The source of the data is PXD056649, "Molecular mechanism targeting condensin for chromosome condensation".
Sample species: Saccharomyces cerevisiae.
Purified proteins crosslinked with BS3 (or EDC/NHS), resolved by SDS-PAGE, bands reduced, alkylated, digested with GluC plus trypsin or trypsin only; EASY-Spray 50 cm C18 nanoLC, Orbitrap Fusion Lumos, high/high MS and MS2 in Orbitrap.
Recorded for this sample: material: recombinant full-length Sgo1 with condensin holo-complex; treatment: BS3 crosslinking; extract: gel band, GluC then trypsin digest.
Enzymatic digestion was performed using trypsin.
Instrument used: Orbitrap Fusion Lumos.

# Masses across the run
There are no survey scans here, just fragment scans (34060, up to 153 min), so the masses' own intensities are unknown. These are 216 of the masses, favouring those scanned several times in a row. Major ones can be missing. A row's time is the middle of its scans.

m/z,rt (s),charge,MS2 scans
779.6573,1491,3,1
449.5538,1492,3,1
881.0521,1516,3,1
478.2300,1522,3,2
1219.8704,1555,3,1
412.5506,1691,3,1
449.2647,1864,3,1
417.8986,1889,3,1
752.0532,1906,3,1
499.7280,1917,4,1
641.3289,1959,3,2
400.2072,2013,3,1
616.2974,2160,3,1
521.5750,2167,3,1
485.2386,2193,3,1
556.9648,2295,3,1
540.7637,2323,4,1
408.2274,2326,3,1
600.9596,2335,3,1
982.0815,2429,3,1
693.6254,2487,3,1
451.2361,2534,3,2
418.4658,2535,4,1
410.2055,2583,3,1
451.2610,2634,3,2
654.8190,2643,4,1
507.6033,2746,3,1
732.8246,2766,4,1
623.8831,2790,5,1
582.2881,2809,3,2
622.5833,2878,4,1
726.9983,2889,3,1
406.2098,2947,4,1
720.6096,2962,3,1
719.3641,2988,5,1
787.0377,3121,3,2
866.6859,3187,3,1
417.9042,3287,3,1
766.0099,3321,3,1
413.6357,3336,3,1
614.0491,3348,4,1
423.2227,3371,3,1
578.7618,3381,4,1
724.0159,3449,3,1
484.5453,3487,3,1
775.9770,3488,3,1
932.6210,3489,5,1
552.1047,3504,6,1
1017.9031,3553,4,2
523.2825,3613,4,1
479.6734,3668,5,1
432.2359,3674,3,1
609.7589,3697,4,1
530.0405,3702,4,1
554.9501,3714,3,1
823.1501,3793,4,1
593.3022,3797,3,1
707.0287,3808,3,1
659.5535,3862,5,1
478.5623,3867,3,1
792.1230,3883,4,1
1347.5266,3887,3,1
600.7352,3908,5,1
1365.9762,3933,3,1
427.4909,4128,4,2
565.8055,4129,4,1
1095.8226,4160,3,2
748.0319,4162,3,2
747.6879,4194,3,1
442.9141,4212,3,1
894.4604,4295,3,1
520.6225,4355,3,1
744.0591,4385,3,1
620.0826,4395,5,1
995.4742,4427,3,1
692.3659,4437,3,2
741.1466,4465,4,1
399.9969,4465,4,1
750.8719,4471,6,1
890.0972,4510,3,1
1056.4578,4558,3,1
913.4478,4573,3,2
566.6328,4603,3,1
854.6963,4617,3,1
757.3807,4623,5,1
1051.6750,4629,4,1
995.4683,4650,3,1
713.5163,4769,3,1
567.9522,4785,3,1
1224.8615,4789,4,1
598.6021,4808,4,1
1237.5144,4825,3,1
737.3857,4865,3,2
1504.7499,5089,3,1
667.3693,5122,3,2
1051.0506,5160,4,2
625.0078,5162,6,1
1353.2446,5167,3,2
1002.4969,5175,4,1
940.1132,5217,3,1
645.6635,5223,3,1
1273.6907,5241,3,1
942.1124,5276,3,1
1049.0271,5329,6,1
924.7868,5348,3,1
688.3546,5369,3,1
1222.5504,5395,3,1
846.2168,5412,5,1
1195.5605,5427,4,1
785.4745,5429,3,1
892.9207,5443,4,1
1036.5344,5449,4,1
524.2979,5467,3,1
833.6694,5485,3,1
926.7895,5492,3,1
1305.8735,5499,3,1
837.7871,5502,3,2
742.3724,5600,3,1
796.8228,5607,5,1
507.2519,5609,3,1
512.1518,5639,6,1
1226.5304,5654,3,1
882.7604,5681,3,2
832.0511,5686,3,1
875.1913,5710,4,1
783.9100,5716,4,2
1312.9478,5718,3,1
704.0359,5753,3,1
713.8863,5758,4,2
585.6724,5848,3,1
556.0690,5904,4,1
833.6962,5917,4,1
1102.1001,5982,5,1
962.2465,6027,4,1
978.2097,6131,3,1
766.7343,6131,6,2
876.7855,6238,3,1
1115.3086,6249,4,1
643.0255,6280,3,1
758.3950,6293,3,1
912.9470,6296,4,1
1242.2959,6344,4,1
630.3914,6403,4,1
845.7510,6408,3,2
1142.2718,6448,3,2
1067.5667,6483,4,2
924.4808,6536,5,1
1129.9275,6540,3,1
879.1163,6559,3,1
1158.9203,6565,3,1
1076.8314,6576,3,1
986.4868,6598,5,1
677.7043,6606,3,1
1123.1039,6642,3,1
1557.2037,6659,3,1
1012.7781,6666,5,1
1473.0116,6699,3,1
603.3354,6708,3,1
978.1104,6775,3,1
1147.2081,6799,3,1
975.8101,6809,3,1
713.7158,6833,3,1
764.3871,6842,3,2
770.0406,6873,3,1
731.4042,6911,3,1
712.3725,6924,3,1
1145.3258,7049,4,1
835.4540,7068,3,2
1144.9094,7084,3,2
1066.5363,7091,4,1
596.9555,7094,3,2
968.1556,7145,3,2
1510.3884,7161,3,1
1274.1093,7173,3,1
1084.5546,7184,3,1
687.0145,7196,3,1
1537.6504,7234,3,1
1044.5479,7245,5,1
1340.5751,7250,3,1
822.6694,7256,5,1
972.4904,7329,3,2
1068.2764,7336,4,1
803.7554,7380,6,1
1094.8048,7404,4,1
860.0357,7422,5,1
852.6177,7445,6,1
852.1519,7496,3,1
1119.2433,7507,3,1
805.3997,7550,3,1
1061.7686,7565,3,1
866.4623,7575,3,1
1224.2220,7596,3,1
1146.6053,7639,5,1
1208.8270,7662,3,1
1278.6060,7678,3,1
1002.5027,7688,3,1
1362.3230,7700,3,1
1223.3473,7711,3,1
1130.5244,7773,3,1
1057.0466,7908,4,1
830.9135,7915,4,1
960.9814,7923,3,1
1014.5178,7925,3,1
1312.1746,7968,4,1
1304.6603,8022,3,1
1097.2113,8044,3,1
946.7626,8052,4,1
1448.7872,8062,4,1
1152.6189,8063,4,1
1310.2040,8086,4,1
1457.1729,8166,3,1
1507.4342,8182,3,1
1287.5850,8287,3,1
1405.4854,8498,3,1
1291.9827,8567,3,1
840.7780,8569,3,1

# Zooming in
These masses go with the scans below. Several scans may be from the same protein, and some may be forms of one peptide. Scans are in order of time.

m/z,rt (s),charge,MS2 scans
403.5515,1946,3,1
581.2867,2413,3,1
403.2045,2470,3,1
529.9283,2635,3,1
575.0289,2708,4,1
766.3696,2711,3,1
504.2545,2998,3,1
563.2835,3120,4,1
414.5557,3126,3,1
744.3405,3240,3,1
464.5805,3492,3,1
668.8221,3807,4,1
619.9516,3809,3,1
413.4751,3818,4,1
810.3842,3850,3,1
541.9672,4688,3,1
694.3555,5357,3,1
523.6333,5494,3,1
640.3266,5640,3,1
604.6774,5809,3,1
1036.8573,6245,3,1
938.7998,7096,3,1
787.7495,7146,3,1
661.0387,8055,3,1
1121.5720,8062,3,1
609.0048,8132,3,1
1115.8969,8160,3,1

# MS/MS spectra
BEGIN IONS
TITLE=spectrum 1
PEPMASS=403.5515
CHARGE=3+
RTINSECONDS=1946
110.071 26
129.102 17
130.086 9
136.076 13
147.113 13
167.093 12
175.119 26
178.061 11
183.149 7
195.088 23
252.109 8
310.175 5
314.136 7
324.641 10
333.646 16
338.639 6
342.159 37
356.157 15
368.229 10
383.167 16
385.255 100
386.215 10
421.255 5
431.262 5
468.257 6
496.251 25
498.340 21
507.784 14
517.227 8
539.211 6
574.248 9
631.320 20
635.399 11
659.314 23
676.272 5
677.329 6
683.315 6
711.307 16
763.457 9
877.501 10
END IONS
Identified fragments: 175.119 y_1 +R, 385.255 y_3 +PI, 498.340 y_4 +I, 635.399 y_5 +H, 763.457 y_6 +Q, 877.501 y_7 +N, 507.784 y_8²⁺ +H, 195.088 b_2 +GH, 574.248 b_5 +HNQ, 711.307 b_6 +H, 356.157 b_6²⁺, 368.229 y_3-NH3, 314.136 b_3-H2O, 167.093 a_2, 683.315 a_6, 252.109 int HN, 517.227 int HHNQ, 110.071 imm(H)
Candidate: GHHNQHIPIR 0.99
Protein: Vacuolar protein sorting-associated protein 64 (VPS64, Q03944)

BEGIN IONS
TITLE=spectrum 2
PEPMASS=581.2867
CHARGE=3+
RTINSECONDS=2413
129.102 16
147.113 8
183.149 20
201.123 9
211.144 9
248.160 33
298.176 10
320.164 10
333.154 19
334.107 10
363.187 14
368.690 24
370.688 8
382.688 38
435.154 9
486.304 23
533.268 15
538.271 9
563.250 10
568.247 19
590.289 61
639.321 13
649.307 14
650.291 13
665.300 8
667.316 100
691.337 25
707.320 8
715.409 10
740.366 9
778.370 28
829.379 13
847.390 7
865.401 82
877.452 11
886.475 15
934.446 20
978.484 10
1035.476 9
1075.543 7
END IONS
Identified fragments: 147.113 y_1 +K, 533.268 y_5, 590.289 y_6 +G, 691.337 y_7 +T, 778.370 y_8 +S, 865.401 y_9 +S, 978.484 y_10 +I, 1075.543 y_11 +P, 538.271 y_11²⁺, 568.247 b_5, 667.316 b_6 +V, 382.688 b_7²⁺ +P, 877.452 b_8 +I, 129.102 y_1-H2O, 847.390 y_9-H2O, 649.307 b_6-H2O, 650.291 b_6-NH3, 639.321 a_6, 183.149 int PI-CO, 201.123 int IS, 211.144 int PI, 298.176 int PIS
Candidate: TNHTNVPISSTGGTNNK 0.99
Protein: Transposon Ty1-ER1 Gag-Pol polyprotein (TY1B-ER1, Q03612) (or a close relative)

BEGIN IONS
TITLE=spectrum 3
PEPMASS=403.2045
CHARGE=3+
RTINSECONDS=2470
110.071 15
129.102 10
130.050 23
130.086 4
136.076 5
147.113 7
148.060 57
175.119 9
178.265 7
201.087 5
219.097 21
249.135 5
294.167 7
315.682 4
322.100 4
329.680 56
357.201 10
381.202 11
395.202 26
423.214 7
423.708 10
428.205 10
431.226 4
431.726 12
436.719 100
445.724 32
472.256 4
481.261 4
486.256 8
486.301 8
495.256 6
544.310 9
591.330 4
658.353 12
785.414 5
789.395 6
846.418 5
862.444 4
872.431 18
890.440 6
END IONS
Identified fragments: 148.060 y_1 +E, 219.097 y_2 +A, 294.167 b_2 +HR, 431.226 b_3 +H, 544.310 b_4 +L, 658.353 b_5 +N, 329.680 b_5²⁺, 789.395 b_6 +M, 395.202 b_6²⁺, 890.440 b_7 +T, 445.724 b_7²⁺, 495.256 b_8²⁺ +V, 130.050 y_1-H2O, 201.087 y_2-H2O, 872.431 b_7-H2O, 436.719 b_7-H2O²⁺, 486.256 b_8-H2O²⁺, 862.444 a_7, 110.071 imm(H)
Candidate: HRHLNMTVAE 0.99
Protein: Transposon Ty1-ER1 Gag-Pol polyprotein (TY1B-ER1, Q03612) (or a close relative)

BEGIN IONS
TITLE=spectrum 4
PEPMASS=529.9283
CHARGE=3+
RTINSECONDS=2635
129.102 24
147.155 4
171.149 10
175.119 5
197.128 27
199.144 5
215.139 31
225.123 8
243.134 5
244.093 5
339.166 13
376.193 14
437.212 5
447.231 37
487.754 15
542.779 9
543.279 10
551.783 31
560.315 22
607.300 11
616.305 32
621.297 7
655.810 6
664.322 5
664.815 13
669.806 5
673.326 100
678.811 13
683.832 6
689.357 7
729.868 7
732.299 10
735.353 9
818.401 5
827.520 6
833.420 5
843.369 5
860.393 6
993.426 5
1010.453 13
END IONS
Identified fragments: 175.119 y_1 +R, 376.193 y_3 +NS, 447.231 y_4 +A, 560.315 y_5 +L, 689.357 y_6 +E, 818.401 y_7 +E, 487.754 y_8²⁺ +R, 551.783 y_9²⁺ +Q, 616.305 y_10²⁺ +E, 673.326 y_11²⁺ +N, 729.868 y_12²⁺ +L, 243.134 b_2 +EL, 542.779 y_9-H2O²⁺, 607.300 y_10-H2O²⁺, 664.322 y_11-H2O²⁺, 664.815 y_11-NH3²⁺, 225.123 b_2-H2O, 339.166 b_3-H2O, 1010.453 b_8-H2O, 215.139 a_2, 244.093 int NE, 543.279 y_9-H2O²⁺ iso1
Candidate: ELNEQREELANSR 0.99
Protein: Regulatory protein SWI6 (SWI6, P09959)

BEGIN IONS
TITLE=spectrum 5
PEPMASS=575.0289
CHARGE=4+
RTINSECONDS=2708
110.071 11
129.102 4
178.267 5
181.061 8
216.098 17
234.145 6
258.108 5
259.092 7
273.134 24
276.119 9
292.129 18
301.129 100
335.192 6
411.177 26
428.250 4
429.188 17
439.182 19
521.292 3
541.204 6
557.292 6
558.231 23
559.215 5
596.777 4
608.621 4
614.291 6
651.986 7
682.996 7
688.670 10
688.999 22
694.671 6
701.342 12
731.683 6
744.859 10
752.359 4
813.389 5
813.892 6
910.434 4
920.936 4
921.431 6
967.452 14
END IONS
Identified fragments: 234.145 y_2 +SK, 335.192 y_3 +T, 521.292 y_5 +SV, 752.359 y_7 +C(cam)A, 910.434 y_9 +SA, 967.452 y_10 +G, 701.342 y_14²⁺, 744.859 y_15²⁺ +S, 813.389 y_16²⁺ +H, 920.936 y_18²⁺ +SQ, 614.291 y_18³⁺, 651.986 y_19³⁺ +L, 694.671 y_20³⁺ +Q, 216.098 b_2 +SQ, 129.102 y_1-H2O, 110.071 imm(H), 813.892 y_16²⁺ iso1, 921.431 y_18²⁺ iso1
Candidate: SQQLSQHSPISHGSAC(cam)ASVTSK 0.99
Protein: Transposon Ty1-ER1 Gag-Pol polyprotein (TY1B-ER1, Q03612) (or a close relative)

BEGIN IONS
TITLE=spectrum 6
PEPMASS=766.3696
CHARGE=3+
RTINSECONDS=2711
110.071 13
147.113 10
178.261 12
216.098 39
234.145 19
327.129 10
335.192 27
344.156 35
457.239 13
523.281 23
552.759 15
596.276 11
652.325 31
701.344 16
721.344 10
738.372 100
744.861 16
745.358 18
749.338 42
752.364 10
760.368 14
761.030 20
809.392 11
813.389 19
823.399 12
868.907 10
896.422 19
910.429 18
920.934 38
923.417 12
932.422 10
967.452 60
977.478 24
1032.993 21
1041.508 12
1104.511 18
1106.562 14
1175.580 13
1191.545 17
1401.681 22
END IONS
The same neutral mass as scan 5, at another charge and at about the same time. Shared peaks include scan 5's y_3, y_7, y_9, y_10, y_14²⁺, y_15²⁺, y_16²⁺ and y_18²⁺.
Identified fragments: 147.113 y_1 +K, 234.145 y_2 +S, 335.192 y_3 +T, 752.364 y_7, 823.399 y_8 +A, 910.429 y_9 +S, 967.452 y_10 +G, 1104.511 y_11 +H, 552.759 y_11²⁺, 1191.545 y_12 +S, 596.276 y_12²⁺, 1401.681 y_14 +PI, 701.344 y_14²⁺, 744.861 y_15²⁺ +S, 813.389 y_16²⁺ +H, 920.934 y_18²⁺ +SQ, 977.478 y_19²⁺ +L, 1041.508 y_20²⁺ +Q, 216.098 b_2 +SQ, 344.156 b_3 +Q, 457.239 b_4 +L, 809.392 b_7 +SQH, 896.422 b_8 +S, 1106.562 b_10 +PI, 932.422 b_18²⁺, 868.907 y_17-NH3²⁺, 1032.993 y_20-NH3²⁺, 327.129 b_3-NH3, 1175.580 b_11-H2O, 923.417 b_18-H2O²⁺, 760.368 precursor-H2O³⁺, 110.071 imm(H), 745.358 y_15²⁺ iso1
Candidate: SQQLSQHSPISHGSAC(cam)ASVTSK 0.99
Protein: Transposon Ty1-ER1 Gag-Pol polyprotein (TY1B-ER1, Q03612) (or a close relative)

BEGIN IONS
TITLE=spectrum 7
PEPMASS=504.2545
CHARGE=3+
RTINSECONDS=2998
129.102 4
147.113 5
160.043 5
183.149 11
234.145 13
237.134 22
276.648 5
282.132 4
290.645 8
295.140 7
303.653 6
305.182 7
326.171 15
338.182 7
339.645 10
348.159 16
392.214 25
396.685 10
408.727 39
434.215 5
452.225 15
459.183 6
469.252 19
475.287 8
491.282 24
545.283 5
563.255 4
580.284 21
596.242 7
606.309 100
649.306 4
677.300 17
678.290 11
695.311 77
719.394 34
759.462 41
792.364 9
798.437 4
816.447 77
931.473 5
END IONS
Identified fragments: 147.113 y_1 +K, 234.145 y_2 +S, 305.182 y_3 +A, 392.214 y_4 +S, 491.282 y_5 +V, 606.309 y_6 +D, 719.394 y_7 +L, 816.447 y_8 +P, 408.727 y_8²⁺, 931.473 y_9 +D, 237.134 b_2 +VH, 338.182 b_3 +T, 452.225 b_4 +N, 580.284 b_5 +Q, 290.645 b_5²⁺, 695.311 b_6 +D, 348.159 b_6²⁺, 792.364 b_7 +P, 396.685 b_7²⁺, 129.102 y_1-H2O, 798.437 y_8-H2O, 434.215 b_4-H2O, 563.255 b_5-NH3, 282.132 b_5-NH3²⁺, 677.300 b_6-H2O, 678.290 b_6-NH3, 339.645 b_6-NH3²⁺, 326.171 int DPL, 459.183 int TNQD
Candidate: VHTNQDPLDVSASK 0.99
Protein: Transposon Ty1-ER1 Gag-Pol polyprotein (TY1B-ER1, Q03612) (or a close relative)

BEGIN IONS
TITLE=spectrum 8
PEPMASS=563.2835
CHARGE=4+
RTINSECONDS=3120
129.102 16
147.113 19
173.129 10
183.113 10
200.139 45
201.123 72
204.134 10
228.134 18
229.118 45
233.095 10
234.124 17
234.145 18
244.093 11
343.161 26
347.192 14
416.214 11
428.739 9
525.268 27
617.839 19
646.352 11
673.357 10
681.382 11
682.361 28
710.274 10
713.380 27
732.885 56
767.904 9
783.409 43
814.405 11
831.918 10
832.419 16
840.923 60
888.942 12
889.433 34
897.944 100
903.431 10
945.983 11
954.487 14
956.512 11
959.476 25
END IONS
Identified fragments: 147.113 y_1 +K, 783.409 y_14²⁺, 897.944 y_16²⁺ +DN, 954.487 y_17²⁺ +L, 229.118 b_2 +DL, 343.161 b_3 +N, 129.102 y_1-H2O, 831.918 y_15-NH3²⁺, 888.942 y_16-H2O²⁺, 889.433 y_16-NH3²⁺, 945.983 y_17-NH3²⁺, 201.123 a_2, 200.139 int LN-CO, 228.134 int LN, 832.419 y_15-NH3²⁺ iso1
Candidate: DLNLDNLPTDNNGFVQYGLK 0.30
Protein: Mitochondrial MYO2 receptor-related protein 1 (MMR1, Q06324), if the peptide is right

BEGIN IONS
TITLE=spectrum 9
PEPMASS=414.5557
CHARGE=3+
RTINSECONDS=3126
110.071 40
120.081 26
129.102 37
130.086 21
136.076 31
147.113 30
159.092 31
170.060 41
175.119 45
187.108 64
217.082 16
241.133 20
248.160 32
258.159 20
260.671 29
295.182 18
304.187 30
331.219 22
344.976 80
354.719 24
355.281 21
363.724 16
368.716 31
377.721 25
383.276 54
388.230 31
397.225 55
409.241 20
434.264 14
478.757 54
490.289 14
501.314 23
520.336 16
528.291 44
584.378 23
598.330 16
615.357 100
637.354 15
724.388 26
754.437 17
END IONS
Identified fragments: 175.119 y_1 +R, 331.219 y_2 +R, 397.225 y_6²⁺, 478.757 y_7²⁺ +Y, 528.291 y_8²⁺ +V, 258.159 a_2, 110.071 imm(H), 136.076 imm(Y), 159.092 imm(W)
Candidate: WVYPLHDRR 0.99
Protein: Transposon Ty1-ER1 Gag-Pol polyprotein (TY1B-ER1, Q03612) (or a close relative)
Probably co-isolated: RILHSFLETK, charge 3, m/z 415.24; its peaks: 147.113 y_1, 248.160 y_2, 383.276 b_3, 490.289 y_4, 520.336 b_4, 637.354 y_5, 724.388 y_6, 754.437 b_6

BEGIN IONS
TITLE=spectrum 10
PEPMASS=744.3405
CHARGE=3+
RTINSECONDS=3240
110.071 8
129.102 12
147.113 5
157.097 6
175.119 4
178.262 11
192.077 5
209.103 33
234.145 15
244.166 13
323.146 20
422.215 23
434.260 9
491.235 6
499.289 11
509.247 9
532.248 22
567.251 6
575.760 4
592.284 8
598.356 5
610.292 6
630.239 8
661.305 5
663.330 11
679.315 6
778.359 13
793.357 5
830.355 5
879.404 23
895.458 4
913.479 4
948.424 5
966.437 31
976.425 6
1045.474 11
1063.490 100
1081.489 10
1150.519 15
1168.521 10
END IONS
Identified fragments: 147.113 y_1 +K, 234.145 y_2 +S, 434.260 y_4 +SI, 663.330 y_6 +ND, 778.359 y_7 +D, 879.404 y_8 +T, 966.437 y_9 +S, 1063.490 y_10 +P, 532.248 y_10²⁺, 1150.519 y_11 +S, 575.760 y_11²⁺, 129.102 y_1-H2O, 948.424 y_9-H2O, 1045.474 y_10-H2O, 567.251 y_11-NH3²⁺, 209.103 int AH, 323.146 int AHN, 422.215 int AHNV, 630.239 int PSTDND, 110.071 imm(H)
Candidate: RAHNVSTSNNSPSTDNDSISK 0.90
Protein: Transposon Ty1-ER1 Gag-Pol polyprotein (TY1B-ER1, Q03612) (or a close relative)

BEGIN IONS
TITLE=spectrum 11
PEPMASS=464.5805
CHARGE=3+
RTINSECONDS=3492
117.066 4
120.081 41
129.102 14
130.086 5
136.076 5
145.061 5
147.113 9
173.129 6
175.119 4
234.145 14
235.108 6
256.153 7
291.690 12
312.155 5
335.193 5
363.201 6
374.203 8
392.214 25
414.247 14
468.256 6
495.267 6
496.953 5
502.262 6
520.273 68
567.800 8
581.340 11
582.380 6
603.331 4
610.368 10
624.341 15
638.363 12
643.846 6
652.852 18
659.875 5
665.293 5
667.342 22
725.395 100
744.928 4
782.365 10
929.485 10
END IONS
Identified fragments: 147.113 y_1 +K, 234.145 y_2 +S, 335.193 y_3 +T, 392.214 y_4 +G, 520.273 y_6 +GA, 667.342 y_7 +F, 782.365 y_8 +D, 567.800 y_11²⁺ +RPV, 624.341 y_12²⁺ +L, 652.852 y_13²⁺ +G, 145.061 b_2 +SG, 414.247 b_4 +LR, 256.153 b_5²⁺ +P, 610.368 b_6 +V, 725.395 b_7 +D, 363.201 b_7²⁺, 929.485 b_9 +FG, 129.102 y_1-H2O, 130.086 y_1-NH3, 374.203 y_4-H2O, 502.262 y_6-H2O, 643.846 y_13-H2O²⁺, 117.066 a_2, 312.155 int PVD, 468.256 int RPVD, 120.081 imm(F)
Candidate: SGLRPVDFGAGTSK 0.99
Protein: Regulatory protein SWI6 (SWI6, P09959)

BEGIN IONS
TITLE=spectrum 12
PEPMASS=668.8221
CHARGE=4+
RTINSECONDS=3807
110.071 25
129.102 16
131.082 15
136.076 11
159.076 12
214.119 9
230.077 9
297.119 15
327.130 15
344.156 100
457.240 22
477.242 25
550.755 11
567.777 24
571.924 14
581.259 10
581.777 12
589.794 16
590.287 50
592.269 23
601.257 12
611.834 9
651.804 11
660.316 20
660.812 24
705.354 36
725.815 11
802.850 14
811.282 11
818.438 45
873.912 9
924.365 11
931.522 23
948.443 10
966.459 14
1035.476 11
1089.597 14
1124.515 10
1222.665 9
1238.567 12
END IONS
Identified fragments: 477.242 y_5, 592.269 y_6 +D, 705.354 y_7 +L, 818.438 y_8 +L, 931.522 y_9 +L, 1222.665 y_12 +PGH, 611.834 y_12²⁺, 725.815 b_13²⁺, 802.850 b_15²⁺ +PG, 581.259 b_16³⁺ +H, 110.071 imm(H)
Candidate: STVNHTNHSDDELPGHLLLDSGASR 0.90
Protein: Transposon Ty1-ER1 Gag-Pol polyprotein (TY1B-ER1, Q03612) (or a close relative)

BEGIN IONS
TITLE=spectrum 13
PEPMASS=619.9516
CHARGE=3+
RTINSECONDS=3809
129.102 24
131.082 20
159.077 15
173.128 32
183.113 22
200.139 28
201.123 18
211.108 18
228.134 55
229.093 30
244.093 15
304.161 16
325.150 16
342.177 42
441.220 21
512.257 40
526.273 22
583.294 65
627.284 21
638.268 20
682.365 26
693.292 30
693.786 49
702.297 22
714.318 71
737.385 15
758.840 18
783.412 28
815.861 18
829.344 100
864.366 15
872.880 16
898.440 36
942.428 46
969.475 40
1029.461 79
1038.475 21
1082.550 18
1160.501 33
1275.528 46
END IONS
Identified fragments: 304.161 y_2 +RE, 441.220 y_3 +H, 512.257 y_4 +A, 627.284 y_5 +D, 714.318 y_6 +S, 829.344 y_7 +D, 942.428 y_8 +L, 1029.461 y_9 +S, 1160.501 y_10 +M, 1275.528 y_11 +D, 638.268 y_11²⁺, 702.297 y_12²⁺ +Q, 758.840 y_13²⁺ +L, 815.861 y_14²⁺ +N, 872.880 y_15²⁺ +N, 228.134 b_2 +IN, 342.177 b_3 +N, 693.292 y_12-H2O²⁺, 693.786 y_12-NH3²⁺, 864.366 y_15-NH3²⁺, 211.108 b_2-NH3, 325.150 b_3-NH3, 200.139 a_2, 173.128 int SL-CO, 183.113 int SL-H2O, 201.123 int SL, 229.093 int NN, 244.093 int QD
Candidate: INNLQDMSLDSDAHRE 0.99
Protein: Regulatory protein SWI6 (SWI6, P09959)

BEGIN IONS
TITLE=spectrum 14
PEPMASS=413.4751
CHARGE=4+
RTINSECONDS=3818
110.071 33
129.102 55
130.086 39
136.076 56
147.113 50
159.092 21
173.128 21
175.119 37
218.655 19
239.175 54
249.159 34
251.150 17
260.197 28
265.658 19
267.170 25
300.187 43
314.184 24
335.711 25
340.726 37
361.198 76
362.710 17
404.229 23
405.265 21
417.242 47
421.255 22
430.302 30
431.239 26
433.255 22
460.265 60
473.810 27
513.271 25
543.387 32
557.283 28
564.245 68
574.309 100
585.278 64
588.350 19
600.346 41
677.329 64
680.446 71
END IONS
Identified fragments: 147.113 y_1 +K, 564.245 y_5, 677.329 y_6 +L, 513.271 y_13³⁺, 129.102 y_1-H2O, 130.086 y_1-NH3, 249.159 a_2, 433.255 int YIR, 110.071 imm(H), 136.076 imm(Y)
Candidate: LYIRPPPHLGMNDK 0.90
Protein: Transposon Ty1-ER1 Gag-Pol polyprotein (TY1B-ER1, Q03612) (or a close relative)

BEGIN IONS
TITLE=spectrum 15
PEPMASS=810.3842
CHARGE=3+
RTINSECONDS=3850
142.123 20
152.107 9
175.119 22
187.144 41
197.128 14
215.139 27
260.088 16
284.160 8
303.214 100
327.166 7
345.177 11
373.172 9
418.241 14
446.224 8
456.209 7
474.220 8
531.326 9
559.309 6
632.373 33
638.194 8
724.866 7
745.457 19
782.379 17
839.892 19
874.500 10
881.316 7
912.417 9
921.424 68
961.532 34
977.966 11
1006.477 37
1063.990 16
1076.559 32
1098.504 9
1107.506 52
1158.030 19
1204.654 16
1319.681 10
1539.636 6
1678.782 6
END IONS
Identified fragments: 175.119 y_1 +R, 303.214 y_2 +K, 418.241 y_3 +D, 531.326 y_4 +I, 632.373 y_5 +T, 745.457 y_6 +I, 874.500 y_7 +E, 961.532 y_8 +S, 1076.559 y_9 +D, 1204.654 y_10 +K, 1319.681 y_11 +D, 724.866 y_12²⁺ +E, 782.379 y_13²⁺ +D, 1678.782 y_14 +D, 839.892 y_14²⁺, 921.424 y_15²⁺ +Y, 977.966 y_16²⁺ +I, 1006.477 y_17²⁺ +G, 1063.990 y_18²⁺ +D, 1107.506 y_19²⁺ +S, 1158.030 y_20²⁺ +T, 215.139 b_2 +LT, 474.220 b_5 +SDG, 912.417 y_15-H2O²⁺, 1098.504 y_19-H2O²⁺, 197.128 b_2-H2O, 284.160 b_3-H2O, 456.209 b_5-H2O, 187.144 a_2, 446.224 a_5, 260.088 int SDG, 373.172 int EDK
Candidate: LTSDGIYDDEDKDSEITIDKR at M+1 0.90
Protein: Meiotic activator RIM4 (RIM4, P38741)

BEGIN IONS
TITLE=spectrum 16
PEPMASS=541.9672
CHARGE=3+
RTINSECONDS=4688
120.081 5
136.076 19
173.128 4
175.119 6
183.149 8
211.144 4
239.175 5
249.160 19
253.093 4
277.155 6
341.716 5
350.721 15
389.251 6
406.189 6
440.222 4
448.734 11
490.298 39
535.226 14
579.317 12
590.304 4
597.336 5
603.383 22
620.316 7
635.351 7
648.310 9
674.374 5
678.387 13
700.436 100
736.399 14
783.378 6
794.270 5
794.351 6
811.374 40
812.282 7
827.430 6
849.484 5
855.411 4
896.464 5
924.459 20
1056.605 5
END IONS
Identified fragments: 175.119 y_1 +R, 389.251 y_3 +LT, 490.298 y_4 +T, 603.383 y_5 +L, 700.436 y_6 +P, 350.721 y_6²⁺, 1056.605 y_9 +NEI, 597.336 y_10²⁺ +H, 674.374 y_12²⁺ +GP, 277.155 b_2 +YL, 811.374 b_7, 406.189 b_7²⁺, 924.459 b_8 +I, 341.716 y_6-H2O²⁺, 794.351 b_7-NH3, 249.160 a_2, 783.378 a_7, 896.464 a_8, 183.149 int IP-CO, 211.144 int IP, 136.076 imm(Y)
Candidate: YLGPHNEIPLTLTR 0.99
Protein: Regulatory protein SWI6 (SWI6, P09959)

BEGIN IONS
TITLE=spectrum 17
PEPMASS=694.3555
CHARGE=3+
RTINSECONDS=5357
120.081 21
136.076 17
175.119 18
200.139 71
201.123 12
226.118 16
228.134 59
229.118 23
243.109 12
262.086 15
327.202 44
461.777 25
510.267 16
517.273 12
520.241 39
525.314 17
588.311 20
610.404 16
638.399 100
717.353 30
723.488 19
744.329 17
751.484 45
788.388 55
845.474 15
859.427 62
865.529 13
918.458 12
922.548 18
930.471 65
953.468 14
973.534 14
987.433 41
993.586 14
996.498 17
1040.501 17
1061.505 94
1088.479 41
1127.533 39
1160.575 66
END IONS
Identified fragments: 845.474 y_7, 973.534 y_8 +Q, 136.076 imm(Y)
Candidate: QLKDEYSLMQEQLTNLK 0.60
Protein: Regulatory protein SWI6 (SWI6, P09959), if the peptide is right

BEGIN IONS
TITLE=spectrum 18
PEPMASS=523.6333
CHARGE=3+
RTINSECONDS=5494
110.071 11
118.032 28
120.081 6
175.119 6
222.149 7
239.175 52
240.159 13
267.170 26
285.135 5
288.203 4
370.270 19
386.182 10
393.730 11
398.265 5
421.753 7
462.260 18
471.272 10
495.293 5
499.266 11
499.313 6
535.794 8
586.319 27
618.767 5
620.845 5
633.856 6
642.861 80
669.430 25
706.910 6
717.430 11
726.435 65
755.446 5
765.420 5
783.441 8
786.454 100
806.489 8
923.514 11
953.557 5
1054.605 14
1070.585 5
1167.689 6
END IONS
Identified fragments: -
Candidate: no reliable match

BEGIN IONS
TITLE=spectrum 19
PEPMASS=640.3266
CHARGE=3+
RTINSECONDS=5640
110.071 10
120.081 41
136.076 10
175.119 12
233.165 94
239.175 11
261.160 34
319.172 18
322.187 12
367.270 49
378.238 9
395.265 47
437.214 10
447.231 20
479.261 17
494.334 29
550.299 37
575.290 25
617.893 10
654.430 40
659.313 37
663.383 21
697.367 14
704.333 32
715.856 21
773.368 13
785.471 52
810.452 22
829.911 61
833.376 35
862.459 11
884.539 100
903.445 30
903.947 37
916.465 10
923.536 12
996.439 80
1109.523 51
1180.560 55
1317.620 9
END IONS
Identified fragments: 175.119 y_1 +R, 319.172 y_3 +GS, 447.231 y_4 +Q, 575.290 y_5 +Q, 704.333 y_6 +E, 833.376 y_7 +E, 996.439 y_8 +Y, 1109.523 y_9 +I, 1180.560 y_10 +A, 1317.620 y_11 +H, 659.313 y_11²⁺, 715.856 y_12²⁺ +I, 773.368 y_13²⁺ +D, 829.911 y_14²⁺ +L, 903.445 y_15²⁺ +F, 261.160 b_2 +LF, 810.452 b_7, 923.536 b_8 +I, 233.165 a_2, 322.187 int IHA, 437.214 int DIHA, 479.261 int LDIH, 110.071 imm(H), 120.081 imm(F), 136.076 imm(Y), 903.947 y_15²⁺ iso1
Candidate: LFLDIHAIYEEQQGSR 0.99
Protein: Transposon Ty1-ER1 Gag-Pol polyprotein (TY1B-ER1, Q03612) (or a close relative)

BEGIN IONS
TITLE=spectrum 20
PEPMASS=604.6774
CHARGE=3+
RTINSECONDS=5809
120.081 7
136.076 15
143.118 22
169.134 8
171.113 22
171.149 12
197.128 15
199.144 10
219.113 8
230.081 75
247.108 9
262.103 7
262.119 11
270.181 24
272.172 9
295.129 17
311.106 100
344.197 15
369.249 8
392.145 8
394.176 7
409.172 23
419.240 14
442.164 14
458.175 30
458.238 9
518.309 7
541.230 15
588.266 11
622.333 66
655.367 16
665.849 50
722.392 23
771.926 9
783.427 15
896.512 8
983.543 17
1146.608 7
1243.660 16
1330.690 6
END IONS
Identified fragments: 272.172 y_2 +PR, 419.240 y_3 +F, 518.309 y_4 +V, 655.367 y_5 +H, 783.427 y_6 +Q, 896.512 y_7 +L, 983.543 y_8 +S, 1146.608 y_9 +Y, 1243.660 y_10 +P, 622.333 y_10²⁺, 1330.690 y_11 +S, 665.849 y_11²⁺, 722.392 y_12²⁺ +L, 771.926 y_13²⁺ +V, 171.113 b_2 +AV, 270.181 b_3 +V, 369.249 b_4 +V, 143.118 a_2, 171.149 int VV-CO, 199.144 int VV, 344.197 int VFP, 120.081 imm(F), 136.076 imm(Y)
Candidate: AVVVLSPYSLQHVFPR 0.99
Protein: Histone deacetylase HOS3 (HOS3, Q02959)

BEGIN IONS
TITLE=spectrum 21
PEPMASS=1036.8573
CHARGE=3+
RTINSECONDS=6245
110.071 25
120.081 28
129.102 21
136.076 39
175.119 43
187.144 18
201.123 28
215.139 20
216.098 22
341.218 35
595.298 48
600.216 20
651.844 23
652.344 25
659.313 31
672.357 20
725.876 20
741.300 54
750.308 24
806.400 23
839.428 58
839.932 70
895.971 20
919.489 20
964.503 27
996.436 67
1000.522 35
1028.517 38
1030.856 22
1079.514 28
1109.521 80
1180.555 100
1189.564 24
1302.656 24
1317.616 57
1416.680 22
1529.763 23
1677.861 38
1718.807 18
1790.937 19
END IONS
Identified fragments: 175.119 y_1 +R, 996.436 y_8, 1109.521 y_9 +I, 1180.555 y_10 +A, 1317.616 y_11 +H, 659.313 y_11²⁺, 595.298 b_10²⁺, 651.844 b_11²⁺ +L, 1677.861 b_14 +FLD, 839.428 b_14²⁺, 1790.937 b_15 +I, 895.971 b_15²⁺, 964.503 b_16²⁺ +H, 201.123 int TV, 110.071 imm(H), 120.081 imm(F), 136.076 imm(Y), 652.344 b_11²⁺ iso1, 839.932 b_14²⁺ iso1
Candidate: HRHLNMTVAELFLDIHAIYEEQQGSR at M+1 0.90
Protein: Transposon Ty1-ER1 Gag-Pol polyprotein (TY1B-ER1, Q03612) (or a close relative)

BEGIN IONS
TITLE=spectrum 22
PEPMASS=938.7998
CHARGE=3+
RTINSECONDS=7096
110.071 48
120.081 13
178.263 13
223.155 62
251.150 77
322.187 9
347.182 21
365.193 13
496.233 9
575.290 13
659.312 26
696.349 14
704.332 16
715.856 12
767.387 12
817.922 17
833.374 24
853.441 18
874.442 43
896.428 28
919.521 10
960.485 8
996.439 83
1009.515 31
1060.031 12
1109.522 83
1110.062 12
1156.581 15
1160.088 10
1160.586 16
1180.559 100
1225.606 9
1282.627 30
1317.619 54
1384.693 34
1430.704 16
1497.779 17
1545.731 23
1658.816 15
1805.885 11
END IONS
Compared with scan 19, the neutral mass is about 895.42 Da heavier. Shared peaks include scan 19's y_6, y_7, y_8, y_9, y_10, y_11, y_11²⁺ and y_12²⁺. Shifted by that mass: that scan's b_2 to 1156.581 (b_10 here).
Identified fragments: 575.290 y_5, 704.332 y_6 +E, 833.374 y_7 +E, 996.439 y_8 +Y, 1109.522 y_9 +I, 1180.559 y_10 +A, 1317.619 y_11 +H, 659.312 y_11²⁺, 1430.704 y_12 +I, 715.856 y_12²⁺, 1545.731 y_13 +D, 1658.816 y_14 +L, 1805.885 y_15 +F, 1060.031 y_18²⁺ +AEL, 1160.088 y_20²⁺ +TV, 1225.606 y_21²⁺ +M, 1282.627 y_22²⁺ +N, 251.150 b_2 +HL, 365.193 b_3 +N, 496.233 b_4 +M, 696.349 b_6 +TV, 767.387 b_7 +A, 896.428 b_8 +E, 1009.515 b_9 +L, 1156.581 b_10 +F, 1384.693 b_12 +LD, 1497.779 b_13 +I, 817.922 b_14²⁺ +H, 853.441 b_15²⁺ +A, 347.182 b_3-H2O, 223.155 a_2, 322.187 int IHA, 110.071 imm(H), 120.081 imm(F), 1160.586 y_20²⁺ iso1
Candidate: HLNMTVAELFLDIHAIYEEQQGSR 0.99
Protein: Transposon Ty1-ER1 Gag-Pol polyprotein (TY1B-ER1, Q03612) (or a close relative)

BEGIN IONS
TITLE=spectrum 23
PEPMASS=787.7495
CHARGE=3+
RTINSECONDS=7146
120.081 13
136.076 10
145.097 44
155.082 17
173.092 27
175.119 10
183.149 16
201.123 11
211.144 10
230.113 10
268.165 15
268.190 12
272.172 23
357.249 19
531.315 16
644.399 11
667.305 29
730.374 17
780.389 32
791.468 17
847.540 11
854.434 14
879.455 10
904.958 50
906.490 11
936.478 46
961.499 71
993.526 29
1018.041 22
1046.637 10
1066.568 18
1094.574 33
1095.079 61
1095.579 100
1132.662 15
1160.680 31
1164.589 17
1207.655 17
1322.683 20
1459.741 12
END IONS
Identified fragments: 357.249 y_3 +PLK, 531.315 y_5 +SS, 644.399 y_6 +L, 791.468 y_7 +F, 906.490 y_8 +D, 993.526 y_9 +S, 1094.574 y_10 +T, 1207.655 y_11 +L, 1322.683 y_12 +D, 1459.741 y_13 +H, 730.374 y_13²⁺, 854.434 y_15²⁺ +FT, 904.958 y_16²⁺ +T, 961.499 y_17²⁺ +I, 1018.041 y_18²⁺ +I, 1066.568 y_19²⁺ +P, 1095.079 y_20²⁺ +G, 173.092 b_2 +TA, 230.113 b_3 +G, 155.082 b_2-H2O, 145.097 a_2, 183.149 int PI-CO, 201.123 int LS, 211.144 int PI, 268.165 int GPI, 120.081 imm(F), 1095.579 y_20²⁺ iso1
Candidate: TAGPIITFTHDLTSDFLSSPLK 0.99
Protein: Regulatory protein SWI6 (SWI6, P09959)

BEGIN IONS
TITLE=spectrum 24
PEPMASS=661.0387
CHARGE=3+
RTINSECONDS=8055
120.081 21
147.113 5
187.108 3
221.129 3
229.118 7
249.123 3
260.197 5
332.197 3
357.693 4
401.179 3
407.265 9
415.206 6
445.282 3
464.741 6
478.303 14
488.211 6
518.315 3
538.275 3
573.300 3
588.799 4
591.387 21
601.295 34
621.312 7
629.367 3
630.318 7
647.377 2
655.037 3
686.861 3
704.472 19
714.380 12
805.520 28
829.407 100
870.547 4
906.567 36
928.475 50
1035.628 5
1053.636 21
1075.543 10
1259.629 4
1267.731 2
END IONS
Identified fragments: 147.113 y_1 +K, 260.197 y_2 +I, 407.265 y_3 +F, 478.303 y_4 +A, 591.387 y_5 +L, 704.472 y_6 +I, 805.520 y_7 +T, 906.567 y_8 +T, 1053.636 y_9 +F, 1267.731 y_11 +DV, 401.179 b_3 +RED, 488.211 b_4 +S, 601.295 b_5 +I, 714.380 b_6 +L, 357.693 b_6²⁺, 829.407 b_7 +D, 415.206 b_7²⁺, 928.475 b_8 +V, 464.741 b_8²⁺, 1075.543 b_9 +F, 538.275 b_9²⁺, 588.799 b_10²⁺ +T, 1035.628 y_9-H2O, 518.315 y_9-H2O²⁺, 1259.629 b_11-H2O, 630.318 b_11-H2O²⁺, 686.861 b_12-H2O²⁺, 573.300 a_5, 655.037 precursor-H2O³⁺, 221.129 int FT-CO, 229.118 int LD, 249.123 int FT, 332.197 int LAF, 445.282 int ILAF, 120.081 imm(F)
Candidate: REDSILDVFTTILAFIK 0.99
Protein: Transposon Ty1-ER1 Gag-Pol polyprotein (TY1B-ER1, Q03612) (or a close relative)

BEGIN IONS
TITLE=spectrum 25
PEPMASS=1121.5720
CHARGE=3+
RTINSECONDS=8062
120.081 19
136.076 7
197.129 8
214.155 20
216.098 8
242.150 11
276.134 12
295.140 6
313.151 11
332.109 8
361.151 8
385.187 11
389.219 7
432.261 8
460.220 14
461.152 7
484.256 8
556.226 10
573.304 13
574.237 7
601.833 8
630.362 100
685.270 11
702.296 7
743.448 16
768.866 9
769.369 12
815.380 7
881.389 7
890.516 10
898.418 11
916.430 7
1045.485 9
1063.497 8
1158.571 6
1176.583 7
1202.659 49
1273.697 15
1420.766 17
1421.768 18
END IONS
Identified fragments: 432.261 y_3 +WVK, 630.362 y_5 +PT, 743.448 y_6 +L, 890.516 y_7 +F, 1202.659 y_10 +PSQ, 601.833 y_10²⁺, 1273.697 y_11 +A, 1420.766 y_12 +F, 242.150 b_2 +QI, 702.296 b_6, 815.380 b_7 +L, 916.430 b_8 +T, 1063.497 b_9 +F, 1176.583 b_10 +L, 556.226 b_5-NH3, 685.270 b_6-NH3, 898.418 b_8-H2O, 1045.485 b_9-H2O, 1158.571 b_10-H2O, 214.155 a_2, 216.098 int NT, 276.134 int FQ, 295.140 int PSQ-H2O, 313.151 int PSQ, 332.109 int TDD, 385.187 int PTW, 389.219 int FQI, 460.220 int PSQF, 461.152 int TDDE, 484.256 int PTWV, 573.304 int PSQFL, 120.081 imm(F), 136.076 imm(Y), 1421.768 y_12 iso1
Candidate: QITDDELTFLYNTFQIFAPSQFLPTWVK 0.90
Protein: Transposon Ty1-ER1 Gag-Pol polyprotein (TY1B-ER1, Q03612) (or a close relative)

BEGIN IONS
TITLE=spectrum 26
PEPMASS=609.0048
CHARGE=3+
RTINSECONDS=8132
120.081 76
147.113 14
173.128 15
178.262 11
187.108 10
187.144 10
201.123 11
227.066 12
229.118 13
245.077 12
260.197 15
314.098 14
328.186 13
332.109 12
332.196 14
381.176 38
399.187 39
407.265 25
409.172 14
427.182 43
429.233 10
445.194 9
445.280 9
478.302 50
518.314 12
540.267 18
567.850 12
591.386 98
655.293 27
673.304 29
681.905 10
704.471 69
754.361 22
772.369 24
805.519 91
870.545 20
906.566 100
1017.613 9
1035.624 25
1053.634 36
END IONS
Against scan 24, the neutral mass is about 156.10 Da lighter. Shared peaks include that scan's y_2, y_3, y_4, y_5, y_6, y_7, y_8 and y_9. Moved by the same mass: that scan's b_3 to 245.077 (b_2 here), b_4 to 332.109 (b_3 here), b_5 to 445.194 (b_4 here), b_7 to 673.304 (b_6 here), b_8 to 772.369 (b_7 here).
Identified fragments: 147.113 y_1 +K, 260.197 y_2 +I, 407.265 y_3 +F, 478.302 y_4 +A, 591.386 y_5 +L, 704.471 y_6 +I, 805.519 y_7 +T, 906.566 y_8 +T, 1053.634 y_9 +F, 245.077 b_2 +ED, 332.109 b_3 +S, 445.194 b_4 +I, 673.304 b_6 +LD, 772.369 b_7 +V, 1035.624 y_9-H2O, 518.314 y_9-H2O²⁺, 567.850 y_10-H2O²⁺, 681.905 y_12-H2O²⁺, 227.066 b_2-H2O, 314.098 b_3-H2O, 427.182 b_4-H2O, 540.267 b_5-H2O, 655.293 b_6-H2O, 754.361 b_7-H2O, 173.128 int SI-CO, 201.123 int SI, 229.118 int LD, 328.186 int LDV, 332.196 int LAF, 429.233 int DSIL, 445.280 int ILAF, 120.081 imm(F)
Candidate: EDSILDVFTTILAFIK 0.99
Protein: Transposon Ty1-ER1 Gag-Pol polyprotein (TY1B-ER1, Q03612) (or a close relative)

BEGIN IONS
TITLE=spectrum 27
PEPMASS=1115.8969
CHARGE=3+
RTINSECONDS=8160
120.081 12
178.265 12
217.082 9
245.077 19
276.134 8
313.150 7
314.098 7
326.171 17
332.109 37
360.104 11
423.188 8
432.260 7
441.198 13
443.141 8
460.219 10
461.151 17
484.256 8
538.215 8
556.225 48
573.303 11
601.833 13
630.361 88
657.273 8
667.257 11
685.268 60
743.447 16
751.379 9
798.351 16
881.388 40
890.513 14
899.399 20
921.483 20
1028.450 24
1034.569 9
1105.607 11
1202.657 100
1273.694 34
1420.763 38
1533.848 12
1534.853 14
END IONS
Against scan 25, this peptide measures about 17.03 Da lighter. The peaks in common include that scan's y_3, y_5, y_6, y_7, y_10, y_10²⁺, y_11 and y_12. Shifted by that mass: scan 25's b_6 to 685.268, b_7 to 798.351, b_8 to 899.399.
Identified fragments: 432.260 y_3 +WVK, 630.361 y_5 +PT, 743.447 y_6 +L, 890.513 y_7 +F, 1105.607 y_9 +SQ, 1202.657 y_10 +P, 601.833 y_10²⁺, 1273.694 y_11 +A, 1420.763 y_12 +F, 1533.848 y_13 +I, 326.171 b_3 +(pyro)-QIT, 441.198 b_4 +D, 556.225 b_5 +D, 685.268 b_6 +E, 798.351 b_7 +L, 899.399 b_8 +T, 423.188 b_4-H2O, 538.215 b_5-H2O, 667.257 b_6-H2O, 881.388 b_8-H2O, 1028.450 b_9-H2O, 657.273 a_6, 217.082 int TD, 245.077 int DE, 276.134 int FQ, 313.150 int PSQ, 314.098 int TDD-H2O, 332.109 int TDD, 360.104 int DDE, 460.219 int PSQF, 461.151 int TDDE, 484.256 int PTWV, 573.303 int PSQFL, 120.081 imm(F), 1534.853 y_13 iso1
Candidate: (pyro)-QITDDELTFLYNTFQIFAPSQFLPTWVK 0.99
Protein: Transposon Ty1-ER1 Gag-Pol polyprotein (TY1B-ER1, Q03612) (or a close relative)

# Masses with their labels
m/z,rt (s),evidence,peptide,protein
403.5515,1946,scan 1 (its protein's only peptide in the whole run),GHHNQHIPIR,VPS64 (rests on one peptide)
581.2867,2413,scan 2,TNHTNVPISSTGGTNNK,TY1B-ER1 (or a close relative)
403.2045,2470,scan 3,HRHLNMTVAE,TY1B-ER1 (or a close relative)
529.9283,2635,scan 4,ELNEQREELANSR,SWI6
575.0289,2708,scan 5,SQQLSQHSPISHGSAC(cam)ASVTSK,TY1B-ER1 (or a close relative)
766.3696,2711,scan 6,SQQLSQHSPISHGSAC(cam)ASVTSK,TY1B-ER1 (or a close relative)
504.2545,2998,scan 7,VHTNQDPLDVSASK,TY1B-ER1 (or a close relative)
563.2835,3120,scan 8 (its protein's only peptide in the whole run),DLNLDNLPTDNNGFVQYGLK (only a guess),"MMR1, if the peptide is right (rests on one peptide)"
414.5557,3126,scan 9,WVYPLHDRR,TY1B-ER1 (or a close relative)
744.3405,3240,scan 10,RAHNVSTSNNSPSTDNDSISK,TY1B-ER1 (or a close relative)
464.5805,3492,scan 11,SGLRPVDFGAGTSK,SWI6
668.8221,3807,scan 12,STVNHTNHSDDELPGHLLLDSGASR,TY1B-ER1 (or a close relative)
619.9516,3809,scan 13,INNLQDMSLDSDAHRE,SWI6
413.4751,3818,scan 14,LYIRPPPHLGMNDK,TY1B-ER1 (or a close relative)
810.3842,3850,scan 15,LTSDGIYDDEDKDSEITIDKR at M+1,RIM4
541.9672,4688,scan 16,YLGPHNEIPLTLTR,SWI6
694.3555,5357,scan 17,QLKDEYSLMQEQLTNLK (uncertain),"SWI6, if the peptide is right"
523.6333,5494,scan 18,unlabelled,-
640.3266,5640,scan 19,LFLDIHAIYEEQQGSR,TY1B-ER1 (or a close relative)
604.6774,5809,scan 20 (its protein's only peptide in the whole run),AVVVLSPYSLQHVFPR,HOS3 (rests on one peptide)
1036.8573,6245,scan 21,HRHLNMTVAELFLDIHAIYEEQQGSR at M+1,TY1B-ER1 (or a close relative)
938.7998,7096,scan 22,HLNMTVAELFLDIHAIYEEQQGSR,TY1B-ER1 (or a close relative)
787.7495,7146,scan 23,TAGPIITFTHDLTSDFLSSPLK,SWI6
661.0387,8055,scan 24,REDSILDVFTTILAFIK,TY1B-ER1 (or a close relative)
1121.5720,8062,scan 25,QITDDELTFLYNTFQIFAPSQFLPTWVK,TY1B-ER1 (or a close relative)
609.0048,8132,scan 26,EDSILDVFTTILAFIK,TY1B-ER1 (or a close relative)
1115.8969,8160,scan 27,(pyro)-QITDDELTFLYNTFQIFAPSQFLPTWVK,TY1B-ER1 (or a close relative)

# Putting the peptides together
- Scans 2, 3, 5, 6, 7, 9, 10, 12, 14, 19, 21, 22, 24, 25, 26 and 27: 14 peptides of Transposon Ty1-ER1 Gag-Pol polyprotein (TY1B-ER1, Q03612). These scans cover residues 3-24, 26-39, 211-238, 329-354, 399-419, 442-466, 699-723, 1059-1075 and 1360-1373 of its 1755 residues. Each could also come from a close relative.
- Scans 4, 11, 13, 16 and 23: 5 peptides of Regulatory protein SWI6 (SWI6, P09959). These scans cover residues 9-22, 142-157, 210-231, 502-515 and 591-603 of its 803 residues. Scan 17 may belong here too.